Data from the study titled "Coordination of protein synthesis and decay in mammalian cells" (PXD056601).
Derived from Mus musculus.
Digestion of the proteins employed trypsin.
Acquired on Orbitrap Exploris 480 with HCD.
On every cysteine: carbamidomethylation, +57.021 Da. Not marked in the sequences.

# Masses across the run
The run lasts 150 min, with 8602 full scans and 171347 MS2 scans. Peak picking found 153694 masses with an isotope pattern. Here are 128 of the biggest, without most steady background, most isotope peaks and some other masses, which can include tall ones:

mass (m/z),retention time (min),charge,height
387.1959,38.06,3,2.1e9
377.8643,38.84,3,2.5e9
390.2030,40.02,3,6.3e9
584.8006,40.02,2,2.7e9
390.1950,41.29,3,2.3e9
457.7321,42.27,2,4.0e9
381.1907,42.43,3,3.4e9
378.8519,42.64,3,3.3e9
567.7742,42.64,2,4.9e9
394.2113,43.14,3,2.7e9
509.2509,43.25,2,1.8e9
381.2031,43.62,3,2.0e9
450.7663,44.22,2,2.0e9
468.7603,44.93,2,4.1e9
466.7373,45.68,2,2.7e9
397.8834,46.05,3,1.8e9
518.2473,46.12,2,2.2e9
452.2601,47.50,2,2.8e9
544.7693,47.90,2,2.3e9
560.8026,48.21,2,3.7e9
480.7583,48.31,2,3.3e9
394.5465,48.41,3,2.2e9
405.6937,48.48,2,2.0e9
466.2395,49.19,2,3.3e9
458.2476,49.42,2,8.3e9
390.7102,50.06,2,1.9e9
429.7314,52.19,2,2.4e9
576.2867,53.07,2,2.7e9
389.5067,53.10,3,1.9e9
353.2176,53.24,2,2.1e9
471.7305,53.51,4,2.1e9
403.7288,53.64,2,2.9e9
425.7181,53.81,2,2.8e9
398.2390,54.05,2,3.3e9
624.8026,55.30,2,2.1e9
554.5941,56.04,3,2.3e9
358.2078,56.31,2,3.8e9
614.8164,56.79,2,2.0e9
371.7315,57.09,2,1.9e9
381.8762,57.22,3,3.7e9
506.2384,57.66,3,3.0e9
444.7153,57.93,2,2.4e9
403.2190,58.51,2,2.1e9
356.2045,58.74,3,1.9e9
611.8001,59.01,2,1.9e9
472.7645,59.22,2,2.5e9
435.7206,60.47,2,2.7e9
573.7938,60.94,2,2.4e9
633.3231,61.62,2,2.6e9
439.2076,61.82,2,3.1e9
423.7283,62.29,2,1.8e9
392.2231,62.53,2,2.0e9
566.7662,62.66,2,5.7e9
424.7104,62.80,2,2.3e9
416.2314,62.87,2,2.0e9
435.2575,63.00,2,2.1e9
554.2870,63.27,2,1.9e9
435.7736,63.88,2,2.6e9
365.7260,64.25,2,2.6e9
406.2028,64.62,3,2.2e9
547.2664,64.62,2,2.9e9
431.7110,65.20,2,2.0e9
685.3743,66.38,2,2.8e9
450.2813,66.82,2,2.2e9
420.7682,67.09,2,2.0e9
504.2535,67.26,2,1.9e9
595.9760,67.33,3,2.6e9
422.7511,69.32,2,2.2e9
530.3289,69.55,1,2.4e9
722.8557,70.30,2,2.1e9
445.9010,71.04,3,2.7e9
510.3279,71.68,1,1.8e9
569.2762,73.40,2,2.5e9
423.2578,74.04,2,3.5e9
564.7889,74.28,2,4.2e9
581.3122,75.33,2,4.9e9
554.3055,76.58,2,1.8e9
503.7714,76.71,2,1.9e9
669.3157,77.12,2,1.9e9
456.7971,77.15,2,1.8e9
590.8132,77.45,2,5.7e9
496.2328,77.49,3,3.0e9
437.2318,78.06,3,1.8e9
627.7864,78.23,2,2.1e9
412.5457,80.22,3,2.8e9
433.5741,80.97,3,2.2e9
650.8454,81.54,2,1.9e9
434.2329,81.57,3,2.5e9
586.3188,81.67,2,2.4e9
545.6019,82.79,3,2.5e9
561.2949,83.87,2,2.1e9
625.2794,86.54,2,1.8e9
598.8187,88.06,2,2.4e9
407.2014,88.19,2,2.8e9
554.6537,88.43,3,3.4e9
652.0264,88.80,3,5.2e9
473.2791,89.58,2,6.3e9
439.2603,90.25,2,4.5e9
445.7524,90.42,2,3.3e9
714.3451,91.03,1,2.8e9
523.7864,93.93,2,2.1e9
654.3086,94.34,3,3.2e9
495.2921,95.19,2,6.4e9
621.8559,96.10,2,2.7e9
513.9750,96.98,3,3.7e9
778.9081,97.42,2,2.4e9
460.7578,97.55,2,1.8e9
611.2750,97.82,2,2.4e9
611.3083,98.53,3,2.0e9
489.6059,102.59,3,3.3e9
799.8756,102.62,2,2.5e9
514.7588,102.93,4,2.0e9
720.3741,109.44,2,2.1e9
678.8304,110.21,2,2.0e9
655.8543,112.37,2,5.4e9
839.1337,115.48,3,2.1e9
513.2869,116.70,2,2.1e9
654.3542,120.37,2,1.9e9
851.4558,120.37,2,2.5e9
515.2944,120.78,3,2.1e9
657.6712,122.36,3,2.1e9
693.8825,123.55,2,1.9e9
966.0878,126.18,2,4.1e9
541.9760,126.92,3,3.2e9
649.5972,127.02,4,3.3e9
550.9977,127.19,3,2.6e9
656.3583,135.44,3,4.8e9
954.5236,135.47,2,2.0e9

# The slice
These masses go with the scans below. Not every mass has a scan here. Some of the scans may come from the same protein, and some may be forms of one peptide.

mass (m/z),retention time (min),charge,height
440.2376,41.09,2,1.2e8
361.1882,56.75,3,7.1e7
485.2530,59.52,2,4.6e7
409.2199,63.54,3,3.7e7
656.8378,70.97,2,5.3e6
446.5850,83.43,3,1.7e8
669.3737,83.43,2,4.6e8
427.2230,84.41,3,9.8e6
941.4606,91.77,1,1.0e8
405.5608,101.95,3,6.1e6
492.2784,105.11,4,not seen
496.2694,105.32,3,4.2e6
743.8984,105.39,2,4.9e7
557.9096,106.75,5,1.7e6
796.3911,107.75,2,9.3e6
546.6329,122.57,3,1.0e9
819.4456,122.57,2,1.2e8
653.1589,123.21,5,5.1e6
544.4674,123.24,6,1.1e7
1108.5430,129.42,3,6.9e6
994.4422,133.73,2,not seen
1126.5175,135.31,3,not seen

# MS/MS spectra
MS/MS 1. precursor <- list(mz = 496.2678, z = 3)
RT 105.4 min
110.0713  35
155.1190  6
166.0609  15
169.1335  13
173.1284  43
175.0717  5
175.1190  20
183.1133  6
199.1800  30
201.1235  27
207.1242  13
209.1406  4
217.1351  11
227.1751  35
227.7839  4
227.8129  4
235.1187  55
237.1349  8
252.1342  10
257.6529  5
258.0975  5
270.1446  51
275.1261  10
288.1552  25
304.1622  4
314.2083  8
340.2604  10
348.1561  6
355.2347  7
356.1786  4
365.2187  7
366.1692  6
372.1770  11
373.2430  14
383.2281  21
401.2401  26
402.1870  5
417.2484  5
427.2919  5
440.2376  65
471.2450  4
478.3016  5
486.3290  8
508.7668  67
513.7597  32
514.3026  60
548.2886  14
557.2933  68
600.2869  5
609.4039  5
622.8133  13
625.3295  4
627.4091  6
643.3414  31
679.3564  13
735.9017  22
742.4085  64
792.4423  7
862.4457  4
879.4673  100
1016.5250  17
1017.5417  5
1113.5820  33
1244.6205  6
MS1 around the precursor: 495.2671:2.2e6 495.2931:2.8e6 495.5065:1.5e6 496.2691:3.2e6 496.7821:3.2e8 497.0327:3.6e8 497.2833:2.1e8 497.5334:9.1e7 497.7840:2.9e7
ID: ILM(ox)PHHVEPLER
Reliability: high
Fragment ions: {"110.07": "immonium H", "175.12": "y1", "199.18": "a2", "207.12": "int. PH-CO", "209.14": "int. HV-CO", "227.18": "b2", "235.12": "int. PH", "237.13": "int. HV", "257.65": "y4++", "275.13": "int. HH", "304.16": "y2", "372.18": "int. PHH", "417.25": "y3", "440.24": "y7++", "471.25": "int. PHHV", "508.77": "y8++", "514.30": "y4", "548.29": "y9-H2O++", "557.29": "y9++", "600.29": "int. PHHVE", "625.33": "y5-H2O", "643.34": "y5", "742.41": "y6", "862.45": "y7-NH3", "879.47": "y7", "1016.53": "y8", "1113.58": "y9"}

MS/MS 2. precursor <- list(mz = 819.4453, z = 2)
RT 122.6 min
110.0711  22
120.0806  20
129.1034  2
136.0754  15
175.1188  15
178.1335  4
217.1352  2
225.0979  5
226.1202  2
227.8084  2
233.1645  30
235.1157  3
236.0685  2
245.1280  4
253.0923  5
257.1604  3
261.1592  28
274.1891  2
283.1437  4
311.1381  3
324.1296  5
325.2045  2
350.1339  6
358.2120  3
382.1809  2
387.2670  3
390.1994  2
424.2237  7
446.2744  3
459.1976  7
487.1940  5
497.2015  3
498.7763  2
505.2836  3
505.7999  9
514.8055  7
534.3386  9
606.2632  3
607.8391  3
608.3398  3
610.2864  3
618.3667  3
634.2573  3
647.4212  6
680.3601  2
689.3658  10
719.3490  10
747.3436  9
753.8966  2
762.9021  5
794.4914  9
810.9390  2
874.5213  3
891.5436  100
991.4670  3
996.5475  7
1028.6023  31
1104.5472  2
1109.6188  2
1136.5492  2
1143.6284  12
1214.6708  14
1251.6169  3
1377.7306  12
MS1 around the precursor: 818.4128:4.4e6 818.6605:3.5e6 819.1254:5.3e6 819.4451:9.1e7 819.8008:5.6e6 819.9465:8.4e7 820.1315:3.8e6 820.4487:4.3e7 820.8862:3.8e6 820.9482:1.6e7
ID: LFYADHPFIFLVR
Reliability: high
Fragment ions: {"110.07": "immonium H", "120.08": "immonium F", "136.08": "immonium Y", "175.12": "y1", "217.14": "int. PF-CO", "225.10": "int. DH-CO", "233.16": "a2", "245.13": "int. PF", "253.09": "int. DH", "257.16": "y2-NH3", "261.16": "b2", "274.19": "y2", "283.14": "int. FY-CO", "311.14": "int. FY", "324.13": "int. ADH", "350.13": "int. YAD", "358.21": "int. PFI", "387.27": "y3", "424.22": "b3", "446.27": "y7++", "487.19": "int. YADH", "497.20": "int. FYAD", "505.28": "int. PFIF", "514.81": "y8++", "534.34": "y4", "607.84": "y10++", "608.34": "y10++ M+1", "610.29": "b5", "618.37": "int. PFIFL", "647.42": "y5", "680.36": "y11-H2O++", "689.37": "y11++", "719.35": "a6", "747.34": "b6", "753.90": "y12-H2O++", "762.90": "y12++", "794.49": "y6", "810.94": "precursor-NH3++", "874.52": "y7-NH3", "891.54": "y7", "991.47": "b8", "1028.60": "y8", "1104.55": "b9", "1143.63": "y9", "1214.67": "y10", "1251.62": "b10", "1377.73": "y11"}

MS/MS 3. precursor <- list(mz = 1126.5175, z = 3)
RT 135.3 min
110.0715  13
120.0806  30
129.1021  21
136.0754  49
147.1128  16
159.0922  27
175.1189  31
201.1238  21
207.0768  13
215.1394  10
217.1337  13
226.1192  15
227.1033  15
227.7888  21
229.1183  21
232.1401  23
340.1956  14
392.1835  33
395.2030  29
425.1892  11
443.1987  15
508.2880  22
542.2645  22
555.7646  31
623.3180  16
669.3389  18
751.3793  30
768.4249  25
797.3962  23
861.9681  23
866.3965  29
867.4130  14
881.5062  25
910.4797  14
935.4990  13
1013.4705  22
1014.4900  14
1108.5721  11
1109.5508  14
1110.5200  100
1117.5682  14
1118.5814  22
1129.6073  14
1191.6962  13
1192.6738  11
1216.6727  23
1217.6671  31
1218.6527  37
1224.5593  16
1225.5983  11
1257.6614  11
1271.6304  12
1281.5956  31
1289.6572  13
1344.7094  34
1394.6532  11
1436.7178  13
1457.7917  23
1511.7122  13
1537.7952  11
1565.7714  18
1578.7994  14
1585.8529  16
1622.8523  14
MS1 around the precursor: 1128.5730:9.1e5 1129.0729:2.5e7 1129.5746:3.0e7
ID: DLYLASVFHATAFEWDTEGNPFDQDIYGR
Reliability: high
Fragment ions: {"110.07": "immonium H", "120.08": "immonium F", "136.08": "immonium Y", "159.09": "immonium W", "175.12": "y1", "201.12": "a2", "229.12": "b2", "232.14": "y2", "392.18": "b3", "395.20": "y3", "425.19": "y7-NH3++", "508.29": "y4", "555.76": "y9++", "623.32": "y5", "751.38": "y6", "866.40": "y7", "867.41": "b15-H2O++", "1013.47": "y8", "1110.52": "y9", "1117.57": "b10", "1224.56": "y10", "1271.63": "b12-H2O", "1281.60": "y11", "1289.66": "b12", "1436.72": "b13", "1565.77": "b14"}

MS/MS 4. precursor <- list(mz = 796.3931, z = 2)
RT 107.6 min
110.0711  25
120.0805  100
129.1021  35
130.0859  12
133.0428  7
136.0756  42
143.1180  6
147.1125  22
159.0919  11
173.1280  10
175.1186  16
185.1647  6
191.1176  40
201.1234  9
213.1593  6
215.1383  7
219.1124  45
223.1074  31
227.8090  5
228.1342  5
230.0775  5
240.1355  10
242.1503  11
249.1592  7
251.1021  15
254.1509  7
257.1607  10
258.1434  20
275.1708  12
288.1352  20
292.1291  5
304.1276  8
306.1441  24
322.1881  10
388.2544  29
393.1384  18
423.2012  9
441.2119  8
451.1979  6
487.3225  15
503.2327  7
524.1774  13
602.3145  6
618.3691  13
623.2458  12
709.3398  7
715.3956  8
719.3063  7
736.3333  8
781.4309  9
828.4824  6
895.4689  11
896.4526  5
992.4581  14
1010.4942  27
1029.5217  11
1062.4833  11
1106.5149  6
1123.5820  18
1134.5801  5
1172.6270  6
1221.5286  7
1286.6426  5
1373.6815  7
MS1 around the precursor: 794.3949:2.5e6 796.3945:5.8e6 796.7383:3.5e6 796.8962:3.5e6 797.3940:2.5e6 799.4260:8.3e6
ID: FASYIDNYMVLQK
Reliability: high
Fragment ions: {"120.08": "immonium F", "129.10": "y1-H2O", "130.09": "y1-NH3", "136.08": "immonium Y", "147.11": "y1", "185.16": "int. VL-CO", "191.12": "a2", "213.16": "int. VL", "219.11": "b2", "223.11": "int. SY-CO", "230.08": "int. DN", "242.15": "int. LQ", "251.10": "int. SY", "257.16": "y2-H2O", "258.14": "y2-NH3", "275.17": "y2", "288.14": "b3-H2O", "306.14": "b3", "388.25": "y3", "393.14": "int. DNY", "451.20": "b4-H2O", "487.32": "y4", "524.18": "int. DNYM", "618.37": "y5", "781.43": "y6", "895.47": "y7", "1010.49": "y8", "1123.58": "y9", "1286.64": "y10", "1373.68": "y11"}

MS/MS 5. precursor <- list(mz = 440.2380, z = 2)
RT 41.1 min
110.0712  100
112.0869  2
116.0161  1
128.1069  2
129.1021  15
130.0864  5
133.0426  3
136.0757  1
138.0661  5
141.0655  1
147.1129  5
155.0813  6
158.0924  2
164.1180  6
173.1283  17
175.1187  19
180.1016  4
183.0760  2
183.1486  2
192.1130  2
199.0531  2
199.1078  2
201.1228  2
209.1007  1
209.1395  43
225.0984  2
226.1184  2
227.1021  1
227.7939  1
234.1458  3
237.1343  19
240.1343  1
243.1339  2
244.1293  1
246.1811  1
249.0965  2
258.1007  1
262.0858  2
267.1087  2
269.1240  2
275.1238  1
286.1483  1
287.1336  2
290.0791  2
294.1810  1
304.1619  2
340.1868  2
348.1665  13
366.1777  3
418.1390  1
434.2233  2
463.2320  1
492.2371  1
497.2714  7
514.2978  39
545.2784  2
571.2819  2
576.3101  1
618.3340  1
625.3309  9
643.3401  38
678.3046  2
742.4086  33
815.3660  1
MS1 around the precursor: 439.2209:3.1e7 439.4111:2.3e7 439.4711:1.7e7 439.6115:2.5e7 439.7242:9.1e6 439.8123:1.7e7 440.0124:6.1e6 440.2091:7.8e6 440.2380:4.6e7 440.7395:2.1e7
Relative to scan 1, this peptide measures about 607.32 Da lighter. Recurring here: scan 1's y1, y2, y4, y5 and y6.
ID: HVEPLER
Reliability: high
Fragment ions: {"110.07": "immonium H", "112.09": "immonium R-NH3", "158.09": "y1-NH3", "175.12": "y1", "199.11": "int. EP-CO", "209.14": "a2", "227.10": "int. EP", "237.13": "b2", "243.13": "int. LE", "286.15": "y2-H2O", "287.13": "y2-NH3", "304.16": "y2", "340.19": "int. EPL", "348.17": "b3-H2O", "366.18": "b3", "463.23": "b4", "497.27": "y4-NH3", "514.30": "y4", "576.31": "b5", "625.33": "y5-H2O", "643.34": "y5", "742.41": "y6"}

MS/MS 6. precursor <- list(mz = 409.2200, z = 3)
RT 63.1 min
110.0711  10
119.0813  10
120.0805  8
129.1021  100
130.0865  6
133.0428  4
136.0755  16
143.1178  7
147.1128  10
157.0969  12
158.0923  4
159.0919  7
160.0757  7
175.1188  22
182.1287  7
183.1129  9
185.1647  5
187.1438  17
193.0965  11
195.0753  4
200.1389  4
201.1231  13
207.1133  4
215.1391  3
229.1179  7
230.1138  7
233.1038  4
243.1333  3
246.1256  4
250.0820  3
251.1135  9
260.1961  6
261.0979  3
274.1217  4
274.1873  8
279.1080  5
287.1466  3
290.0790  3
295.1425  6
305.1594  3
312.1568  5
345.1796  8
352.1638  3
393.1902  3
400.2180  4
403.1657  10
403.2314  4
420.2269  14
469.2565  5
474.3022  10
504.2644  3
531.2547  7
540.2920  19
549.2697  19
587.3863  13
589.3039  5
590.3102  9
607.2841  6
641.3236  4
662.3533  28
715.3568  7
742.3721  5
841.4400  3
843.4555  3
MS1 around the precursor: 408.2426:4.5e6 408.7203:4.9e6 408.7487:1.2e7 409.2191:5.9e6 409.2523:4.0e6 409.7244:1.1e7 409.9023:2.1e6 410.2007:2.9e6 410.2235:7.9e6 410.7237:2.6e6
ID: GVVEVTHDLQ(deam)K
Reliability: medium
Fragment ions: {"110.07": "immonium H", "129.10": "a2", "130.09": "y1-NH3", "147.11": "y1", "157.10": "b2", "312.16": "y5-H2O++", "504.26": "y4", "641.32": "y5", "742.37": "y6", "841.44": "y7"}

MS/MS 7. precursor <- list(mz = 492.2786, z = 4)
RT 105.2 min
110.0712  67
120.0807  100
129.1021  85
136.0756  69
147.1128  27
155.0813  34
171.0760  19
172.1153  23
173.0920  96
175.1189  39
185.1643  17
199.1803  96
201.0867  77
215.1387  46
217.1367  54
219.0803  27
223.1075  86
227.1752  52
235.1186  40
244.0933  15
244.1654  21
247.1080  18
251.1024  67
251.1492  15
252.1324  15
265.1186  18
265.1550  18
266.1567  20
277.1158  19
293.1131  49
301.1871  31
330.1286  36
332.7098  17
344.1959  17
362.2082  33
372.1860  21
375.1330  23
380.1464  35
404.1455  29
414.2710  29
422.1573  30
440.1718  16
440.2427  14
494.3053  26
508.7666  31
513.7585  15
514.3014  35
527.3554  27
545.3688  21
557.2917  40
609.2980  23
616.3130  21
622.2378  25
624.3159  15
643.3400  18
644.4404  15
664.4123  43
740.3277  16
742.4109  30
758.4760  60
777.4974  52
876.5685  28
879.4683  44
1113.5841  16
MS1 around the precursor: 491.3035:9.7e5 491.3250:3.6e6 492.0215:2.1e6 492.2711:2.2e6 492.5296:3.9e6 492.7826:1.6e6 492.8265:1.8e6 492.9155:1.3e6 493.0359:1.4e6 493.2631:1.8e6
ID: LSS(-h2o)LIILMPHHVEPLER
Reliability: very low
Competing matches: LS(-h2o)SLIILMPHHVEPLER, very low
Localization is not certain.
Fragment ions (first sequence): {"110.07": "immonium H", "175.12": "y1", "252.13": "b3-H2O", "440.24": "y7++", "508.77": "y8++", "514.30": "y4", "557.29": "y9++", "643.34": "y5", "742.41": "y6", "879.47": "y7", "1113.58": "y9"}

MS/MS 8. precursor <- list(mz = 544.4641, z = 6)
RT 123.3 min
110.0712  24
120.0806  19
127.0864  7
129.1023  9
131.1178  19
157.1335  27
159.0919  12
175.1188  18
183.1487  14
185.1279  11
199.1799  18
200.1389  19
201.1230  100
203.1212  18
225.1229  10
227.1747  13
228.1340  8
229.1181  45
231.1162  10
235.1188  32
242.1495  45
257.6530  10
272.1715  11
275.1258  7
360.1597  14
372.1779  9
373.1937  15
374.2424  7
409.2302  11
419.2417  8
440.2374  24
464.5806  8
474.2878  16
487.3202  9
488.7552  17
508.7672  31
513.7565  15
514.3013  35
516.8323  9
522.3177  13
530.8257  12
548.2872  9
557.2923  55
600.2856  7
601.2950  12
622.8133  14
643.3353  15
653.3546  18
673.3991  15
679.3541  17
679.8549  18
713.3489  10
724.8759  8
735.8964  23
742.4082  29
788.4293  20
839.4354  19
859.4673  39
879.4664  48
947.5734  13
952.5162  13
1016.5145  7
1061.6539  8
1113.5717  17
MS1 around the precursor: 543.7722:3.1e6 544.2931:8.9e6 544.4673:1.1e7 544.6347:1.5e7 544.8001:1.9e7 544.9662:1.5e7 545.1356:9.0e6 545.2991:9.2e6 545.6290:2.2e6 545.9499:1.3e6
Compared with scan 5, this peptide measures about 2382.28 Da heavier. Recurring here: that scan's y1, y4, y5 and y6.
ID: LQMVEMPLAHKLSSLIILMPHHVEPLER
Reliability: high
Fragment ions: {"110.07": "immonium H", "157.13": "int. LA-CO", "175.12": "y1", "185.13": "int. LA", "199.18": "int. LI-CO", "201.12": "int. LS", "203.12": "int. MV-CO", "225.12": "b2-NH3", "227.17": "int. LI", "229.12": "int. VE", "231.12": "int. MV", "235.12": "int. PH", "242.15": "b2", "257.65": "y4++", "275.13": "int. HH", "360.16": "int. MVE", "372.18": "int. PHH", "373.19": "b3", "419.24": "int. PLAH", "440.24": "y7++", "508.77": "y8++", "514.30": "y4", "548.29": "y9-H2O++", "557.29": "y9++", "600.29": "int. PHHVE", "601.30": "b5", "622.81": "y10++", "643.34": "y5", "679.35": "y11++", "679.85": "y11++ M+1", "735.90": "y12++", "742.41": "y6", "879.47": "y7", "1016.51": "y8", "1113.57": "y9"}

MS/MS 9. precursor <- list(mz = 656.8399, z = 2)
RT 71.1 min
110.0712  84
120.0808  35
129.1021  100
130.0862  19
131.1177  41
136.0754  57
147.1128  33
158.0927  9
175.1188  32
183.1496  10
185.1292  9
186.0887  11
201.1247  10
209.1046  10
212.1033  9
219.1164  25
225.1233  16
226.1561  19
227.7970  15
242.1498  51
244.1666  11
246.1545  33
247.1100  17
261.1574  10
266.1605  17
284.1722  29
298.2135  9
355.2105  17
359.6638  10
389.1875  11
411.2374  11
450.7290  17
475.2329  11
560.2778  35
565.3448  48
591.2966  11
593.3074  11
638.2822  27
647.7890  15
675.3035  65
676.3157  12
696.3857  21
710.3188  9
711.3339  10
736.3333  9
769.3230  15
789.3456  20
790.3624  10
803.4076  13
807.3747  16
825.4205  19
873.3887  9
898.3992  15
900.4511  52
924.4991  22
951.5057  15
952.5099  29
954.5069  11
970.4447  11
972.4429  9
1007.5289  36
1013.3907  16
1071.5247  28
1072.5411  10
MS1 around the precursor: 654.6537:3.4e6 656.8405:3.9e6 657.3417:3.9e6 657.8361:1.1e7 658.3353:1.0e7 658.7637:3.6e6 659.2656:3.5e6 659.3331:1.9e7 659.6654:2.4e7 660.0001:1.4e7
ID: LQM(ox)VEMPLAHK
Reliability: high
Fragment ions: {"110.07": "immonium H", "129.10": "y1-H2O", "130.09": "y1-NH3", "147.11": "y1", "225.12": "b2-NH3", "242.15": "b2", "266.16": "y2-H2O", "284.17": "y2", "355.21": "y3", "389.19": "b3", "565.34": "y5", "591.30": "y10-H2O++", "696.39": "y6", "825.42": "y7", "924.50": "y8", "1007.53": "y9-CH4SO", "1071.52": "y9"}

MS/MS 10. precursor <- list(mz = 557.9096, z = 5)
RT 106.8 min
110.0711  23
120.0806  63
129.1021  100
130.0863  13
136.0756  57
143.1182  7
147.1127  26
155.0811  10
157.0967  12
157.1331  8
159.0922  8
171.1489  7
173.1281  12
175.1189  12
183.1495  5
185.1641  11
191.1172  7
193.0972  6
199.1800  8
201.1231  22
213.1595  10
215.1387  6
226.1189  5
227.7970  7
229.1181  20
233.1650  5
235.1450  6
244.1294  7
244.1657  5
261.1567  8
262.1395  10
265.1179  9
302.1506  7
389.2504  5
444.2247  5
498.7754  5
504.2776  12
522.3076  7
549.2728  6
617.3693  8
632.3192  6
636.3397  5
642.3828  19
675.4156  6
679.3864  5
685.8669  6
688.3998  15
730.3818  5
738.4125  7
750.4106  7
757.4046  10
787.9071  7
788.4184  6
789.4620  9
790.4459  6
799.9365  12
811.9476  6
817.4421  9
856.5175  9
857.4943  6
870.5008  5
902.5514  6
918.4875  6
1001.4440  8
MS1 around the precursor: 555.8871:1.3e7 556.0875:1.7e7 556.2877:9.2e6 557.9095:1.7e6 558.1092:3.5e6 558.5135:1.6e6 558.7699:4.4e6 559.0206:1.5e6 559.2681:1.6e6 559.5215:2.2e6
ID: GVVEVTHDLQKHLAGLGLTEAIDKNK
Reliability: fairly high
Fragment ions: {"110.07": "immonium H", "129.10": "a2", "130.09": "y1-NH3", "147.11": "y1", "157.10": "b2", "244.13": "y2-NH3", "261.16": "y2", "389.25": "y3", "504.28": "y4", "617.37": "y5", "688.40": "y6", "790.45": "y15++", "817.44": "y7", "918.49": "y8"}

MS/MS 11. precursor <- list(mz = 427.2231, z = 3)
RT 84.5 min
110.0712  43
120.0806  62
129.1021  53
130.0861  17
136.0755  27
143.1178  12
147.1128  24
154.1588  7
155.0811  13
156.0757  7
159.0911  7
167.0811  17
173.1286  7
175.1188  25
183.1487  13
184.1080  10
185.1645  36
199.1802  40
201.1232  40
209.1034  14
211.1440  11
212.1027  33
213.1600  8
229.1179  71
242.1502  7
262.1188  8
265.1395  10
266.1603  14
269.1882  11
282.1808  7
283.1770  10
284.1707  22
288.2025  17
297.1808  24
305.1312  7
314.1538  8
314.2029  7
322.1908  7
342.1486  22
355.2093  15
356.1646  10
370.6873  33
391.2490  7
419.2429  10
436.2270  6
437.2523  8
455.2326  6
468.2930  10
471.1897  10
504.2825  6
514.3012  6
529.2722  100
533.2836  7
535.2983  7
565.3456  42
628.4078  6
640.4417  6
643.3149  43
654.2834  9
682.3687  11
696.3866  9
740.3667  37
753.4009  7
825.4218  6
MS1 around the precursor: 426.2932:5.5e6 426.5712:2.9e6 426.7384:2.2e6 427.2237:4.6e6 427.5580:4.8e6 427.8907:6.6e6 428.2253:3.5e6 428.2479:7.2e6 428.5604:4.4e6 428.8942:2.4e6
ID: LQ(-nh3)MVEMPLAHK
Reliability: low
Fragment ions: {"110.07": "immonium H", "129.10": "y1-H2O", "130.09": "y1-NH3", "147.11": "y1", "266.16": "y2-H2O", "283.18": "y5++", "284.17": "y2", "355.21": "y3", "356.16": "b3", "455.23": "b4", "468.29": "y4", "565.35": "y5", "696.39": "y6", "825.42": "y7"}

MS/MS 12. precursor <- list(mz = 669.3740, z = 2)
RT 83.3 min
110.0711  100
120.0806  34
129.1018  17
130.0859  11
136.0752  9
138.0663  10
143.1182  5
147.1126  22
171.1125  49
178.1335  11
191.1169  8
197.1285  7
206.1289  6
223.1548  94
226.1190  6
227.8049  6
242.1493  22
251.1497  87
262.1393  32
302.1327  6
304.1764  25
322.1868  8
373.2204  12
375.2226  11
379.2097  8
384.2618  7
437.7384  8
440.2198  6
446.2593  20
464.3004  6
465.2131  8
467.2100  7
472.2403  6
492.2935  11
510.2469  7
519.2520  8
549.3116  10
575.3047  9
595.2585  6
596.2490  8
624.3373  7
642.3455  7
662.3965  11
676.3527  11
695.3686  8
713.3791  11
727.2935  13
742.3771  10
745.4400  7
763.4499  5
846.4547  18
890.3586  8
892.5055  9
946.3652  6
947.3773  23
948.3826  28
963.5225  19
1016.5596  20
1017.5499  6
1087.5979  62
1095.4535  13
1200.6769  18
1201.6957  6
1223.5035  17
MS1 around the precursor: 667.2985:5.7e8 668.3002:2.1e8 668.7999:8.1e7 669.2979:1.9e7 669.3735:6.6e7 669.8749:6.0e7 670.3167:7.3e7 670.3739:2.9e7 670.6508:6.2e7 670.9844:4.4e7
ID: HLAGLGLTEAIDK
Reliability: high
Fragment ions: {"110.07": "immonium H", "129.10": "y1-H2O", "130.09": "y1-NH3", "143.12": "int. GL-CO", "147.11": "y1", "171.11": "int. GL", "223.15": "a2", "242.15": "int. LAG", "251.15": "b2", "262.14": "y2", "302.13": "int. TEA", "304.18": "b3-H2O", "322.19": "b3", "373.22": "b8-H2O++", "375.22": "y3", "379.21": "b4", "437.74": "b9-H2O++", "446.26": "y4", "464.30": "a5", "492.29": "b5", "549.31": "b6", "575.30": "y5", "662.40": "b7", "676.35": "y6", "745.44": "b8-H2O", "763.45": "b8", "846.45": "y8", "963.52": "b10", "1016.56": "y10", "1087.60": "y11", "1200.68": "y12"}

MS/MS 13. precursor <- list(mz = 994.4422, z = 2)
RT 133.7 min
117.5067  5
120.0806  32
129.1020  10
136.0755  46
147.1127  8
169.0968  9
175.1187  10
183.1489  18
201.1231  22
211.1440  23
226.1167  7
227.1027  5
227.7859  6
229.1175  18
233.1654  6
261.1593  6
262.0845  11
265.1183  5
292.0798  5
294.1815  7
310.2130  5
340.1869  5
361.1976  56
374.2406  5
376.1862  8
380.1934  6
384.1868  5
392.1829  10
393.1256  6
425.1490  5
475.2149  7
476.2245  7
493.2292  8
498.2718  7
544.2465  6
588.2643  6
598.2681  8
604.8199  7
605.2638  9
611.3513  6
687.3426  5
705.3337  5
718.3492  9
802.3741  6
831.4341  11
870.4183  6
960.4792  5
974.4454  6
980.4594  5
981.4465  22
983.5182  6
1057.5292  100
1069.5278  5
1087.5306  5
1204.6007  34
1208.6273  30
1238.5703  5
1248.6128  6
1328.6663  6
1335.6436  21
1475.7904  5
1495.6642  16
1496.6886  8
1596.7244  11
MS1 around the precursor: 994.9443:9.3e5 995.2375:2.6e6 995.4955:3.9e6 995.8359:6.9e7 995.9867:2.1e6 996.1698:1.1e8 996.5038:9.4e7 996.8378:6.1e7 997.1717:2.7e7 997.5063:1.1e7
ID: DLYTCMFPELIEDWR
Reliability: fairly high
Fragment ions: {"120.08": "immonium F", "136.08": "immonium Y", "175.12": "y1", "201.12": "a2", "227.10": "int. PE", "229.12": "b2", "262.08": "int. TC", "265.12": "int. YT", "292.08": "int. CM", "340.19": "int. PEL", "361.20": "y2", "392.18": "b3", "393.13": "int. TCM", "425.15": "int. YTC", "475.21": "b4-H2O", "476.22": "y3", "493.23": "b4", "605.26": "y4", "718.35": "y5", "831.43": "y6", "960.48": "y7", "1057.53": "y8", "1204.60": "y9", "1335.64": "y10", "1495.66": "y11", "1596.72": "y12"}
Probable second peptide in the scan: SSANDLLASDIFASEPPGQMSPTGQPAVPQSNFLDLFK (4+, m/z 994.99): y1 147.11, y2 294.18, b6 588.26, b10 974.45, y8 983.52, b11 1087.53, y10 1208.63, y13 1475.79

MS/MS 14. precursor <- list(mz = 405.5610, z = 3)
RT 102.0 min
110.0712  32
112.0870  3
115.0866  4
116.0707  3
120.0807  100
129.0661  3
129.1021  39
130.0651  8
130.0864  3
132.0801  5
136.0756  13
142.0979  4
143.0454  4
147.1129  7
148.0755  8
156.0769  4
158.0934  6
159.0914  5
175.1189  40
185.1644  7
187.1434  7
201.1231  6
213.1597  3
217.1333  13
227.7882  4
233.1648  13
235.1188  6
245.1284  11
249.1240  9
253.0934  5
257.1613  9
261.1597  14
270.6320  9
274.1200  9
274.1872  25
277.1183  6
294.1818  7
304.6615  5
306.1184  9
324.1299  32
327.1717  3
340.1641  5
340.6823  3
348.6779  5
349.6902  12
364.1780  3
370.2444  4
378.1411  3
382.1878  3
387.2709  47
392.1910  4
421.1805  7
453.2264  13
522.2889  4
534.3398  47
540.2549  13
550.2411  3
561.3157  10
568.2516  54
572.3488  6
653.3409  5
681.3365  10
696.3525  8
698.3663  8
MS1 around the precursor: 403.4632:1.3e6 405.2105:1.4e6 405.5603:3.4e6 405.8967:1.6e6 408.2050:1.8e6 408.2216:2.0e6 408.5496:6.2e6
Against scan 2, the neutral mass is about 423.21 Da lighter. Recurring here: scan 2's y1, y2, y3 and y4. Shifted by that mass: that scan's b6 to 324.13 (b3 here), b8 to 568.25 (b5 here), b9 to 681.34 (b6 here).
ID: ADHPFIFLVR
Reliability: high
Fragment ions: {"110.07": "immonium H", "112.09": "immonium R-NH3", "120.08": "immonium F", "158.09": "y1-NH3", "175.12": "y1", "185.16": "int. LV-CO", "213.16": "int. LV", "217.13": "int. PF-CO", "233.16": "int. FI-CO", "235.12": "int. HP", "245.13": "int. PF", "253.09": "int. DH", "257.16": "y2-NH3", "261.16": "int. FI", "274.19": "y2", "306.12": "b3-H2O", "324.13": "b3", "370.24": "y3-NH3", "382.19": "int. HPF", "387.27": "y3", "421.18": "b4", "534.34": "y4", "540.25": "a5", "550.24": "b5-H2O", "568.25": "b5", "653.34": "a6", "681.34": "b6"}

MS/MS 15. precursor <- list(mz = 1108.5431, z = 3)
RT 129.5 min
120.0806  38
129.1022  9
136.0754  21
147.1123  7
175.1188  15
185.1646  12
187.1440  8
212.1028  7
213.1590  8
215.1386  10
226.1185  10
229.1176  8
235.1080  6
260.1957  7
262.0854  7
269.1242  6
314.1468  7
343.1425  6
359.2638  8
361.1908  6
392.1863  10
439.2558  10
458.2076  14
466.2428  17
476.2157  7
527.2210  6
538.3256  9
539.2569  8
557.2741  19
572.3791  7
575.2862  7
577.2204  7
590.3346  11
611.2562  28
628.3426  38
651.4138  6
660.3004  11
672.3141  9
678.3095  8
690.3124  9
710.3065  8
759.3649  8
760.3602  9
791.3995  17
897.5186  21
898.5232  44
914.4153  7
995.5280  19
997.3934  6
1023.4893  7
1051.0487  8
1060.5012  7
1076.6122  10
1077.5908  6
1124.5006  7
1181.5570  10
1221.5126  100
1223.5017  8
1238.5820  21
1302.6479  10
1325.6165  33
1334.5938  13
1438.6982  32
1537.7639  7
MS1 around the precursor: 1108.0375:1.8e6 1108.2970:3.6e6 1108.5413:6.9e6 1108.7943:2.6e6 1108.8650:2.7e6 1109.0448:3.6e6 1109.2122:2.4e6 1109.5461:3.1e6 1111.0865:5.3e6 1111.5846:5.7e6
ID: TICTVPIIDVISGNTYEIIPQGGGDEDGYAR
Reliability: fairly high
Fragment ions: {"136.08": "immonium Y", "175.12": "y1", "187.14": "a2", "215.14": "b2", "392.19": "y3-NH3", "439.26": "int. PIID", "458.21": "b4-H2O", "466.24": "y4", "476.22": "b4", "538.33": "int. PIIDV", "557.27": "b5-H2O", "575.29": "b5", "611.26": "y12++", "710.31": "y6", "995.53": "b9-H2O", "1221.51": "y12", "1334.59": "y13"}

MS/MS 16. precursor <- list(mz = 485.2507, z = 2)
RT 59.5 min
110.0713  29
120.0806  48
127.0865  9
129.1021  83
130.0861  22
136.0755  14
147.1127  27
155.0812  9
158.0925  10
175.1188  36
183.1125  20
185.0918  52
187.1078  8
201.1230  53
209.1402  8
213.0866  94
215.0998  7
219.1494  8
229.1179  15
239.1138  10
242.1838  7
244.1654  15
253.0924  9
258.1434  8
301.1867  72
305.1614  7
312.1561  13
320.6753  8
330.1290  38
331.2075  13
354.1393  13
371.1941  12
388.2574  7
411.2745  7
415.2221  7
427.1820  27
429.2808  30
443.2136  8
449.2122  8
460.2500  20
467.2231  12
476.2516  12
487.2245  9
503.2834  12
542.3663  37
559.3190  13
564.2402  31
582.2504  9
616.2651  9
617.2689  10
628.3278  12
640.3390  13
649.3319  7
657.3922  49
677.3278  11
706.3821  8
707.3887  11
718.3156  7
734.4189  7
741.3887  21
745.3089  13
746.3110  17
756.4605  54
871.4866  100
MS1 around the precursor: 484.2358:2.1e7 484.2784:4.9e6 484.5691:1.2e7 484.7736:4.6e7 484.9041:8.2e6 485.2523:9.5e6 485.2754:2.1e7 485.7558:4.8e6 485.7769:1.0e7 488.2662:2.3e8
ID: EVTHDLQK
Reliability: high
Fragment ions: {"110.07": "immonium H", "129.10": "y1-H2O", "130.09": "y1-NH3", "147.11": "y1", "201.12": "a2", "229.12": "b2", "258.14": "y2-NH3", "312.16": "b3-H2O", "320.68": "y5++", "354.14": "int. THD", "371.19": "y6++", "388.26": "y3", "449.21": "b4-H2O", "467.22": "b4", "476.25": "precursor-H2O++", "503.28": "y4", "564.24": "b5-H2O", "582.25": "b5", "640.34": "y5", "677.33": "b6-H2O", "741.39": "y6"}

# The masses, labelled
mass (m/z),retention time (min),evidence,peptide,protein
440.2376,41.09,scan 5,HVEPLER,Serpinh1
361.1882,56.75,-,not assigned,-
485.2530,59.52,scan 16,EVTHDLQK,Serpinh1
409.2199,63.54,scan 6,GVVEVTHDLQ(deam)K (uncertain),"Serpinh1, if the peptide is right"
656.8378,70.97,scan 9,LQM(ox)VEMPLAHK,Serpinh1
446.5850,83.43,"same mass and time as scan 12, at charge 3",HLAGLGLTEAIDK,Serpinh1
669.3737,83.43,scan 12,HLAGLGLTEAIDK,Serpinh1
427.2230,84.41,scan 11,LQ(-nh3)MVEMPLAHK (only a guess),"Serpinh1, if the peptide is right"
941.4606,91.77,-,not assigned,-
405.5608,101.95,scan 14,ADHPFIFLVR,Serpinh1
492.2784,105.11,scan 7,LSS(-h2o)LIILMPHHVEPLER (only a guess),"Serpinh1, if the peptide is right"
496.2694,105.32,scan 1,ILM(ox)PHHVEPLER,Serpinh1
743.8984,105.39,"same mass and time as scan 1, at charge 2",ILM(ox)PHHVEPLER,Serpinh1
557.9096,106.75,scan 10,GVVEVTHDLQKHLAGLGLTEAIDKNK,Serpinh1
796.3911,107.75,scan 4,FASYIDNYMVLQK,Siae
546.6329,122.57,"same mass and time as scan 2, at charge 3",LFYADHPFIFLVR,Serpinh1
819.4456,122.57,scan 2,LFYADHPFIFLVR,Serpinh1
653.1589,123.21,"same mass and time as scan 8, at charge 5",LQMVEMPLAHKLSSLIILMPHHVEPLER,Serpinh1
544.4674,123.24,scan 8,LQMVEMPLAHKLSSLIILMPHHVEPLER,Serpinh1
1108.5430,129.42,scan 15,TICTVPIIDVISGNTYEIIPQGGGDEDGYAR,Galnt7
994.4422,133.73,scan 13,DLYTCMFPELIEDWR,Siae
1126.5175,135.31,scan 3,DLYLASVFHATAFEWDTEGNPFDQDIYGR,Serpinh1

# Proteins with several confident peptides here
- Scans 1, 2, 3, 5, 8, 9, 10, 12, 14 and 16: 10 peptides of Serpin H1 (Serpinh1, P19324). These scans cover residues 252-279, 308-333, 344-372 and 380-392 of its 417 residues. Scans 6, 7 and 11 may belong here too.
- Scans 4 and 13: 2 peptides of Sialate O-acetylesterase (Siae, P70665). These scans cover residues 28-40 and 313-327 of its 541 residues.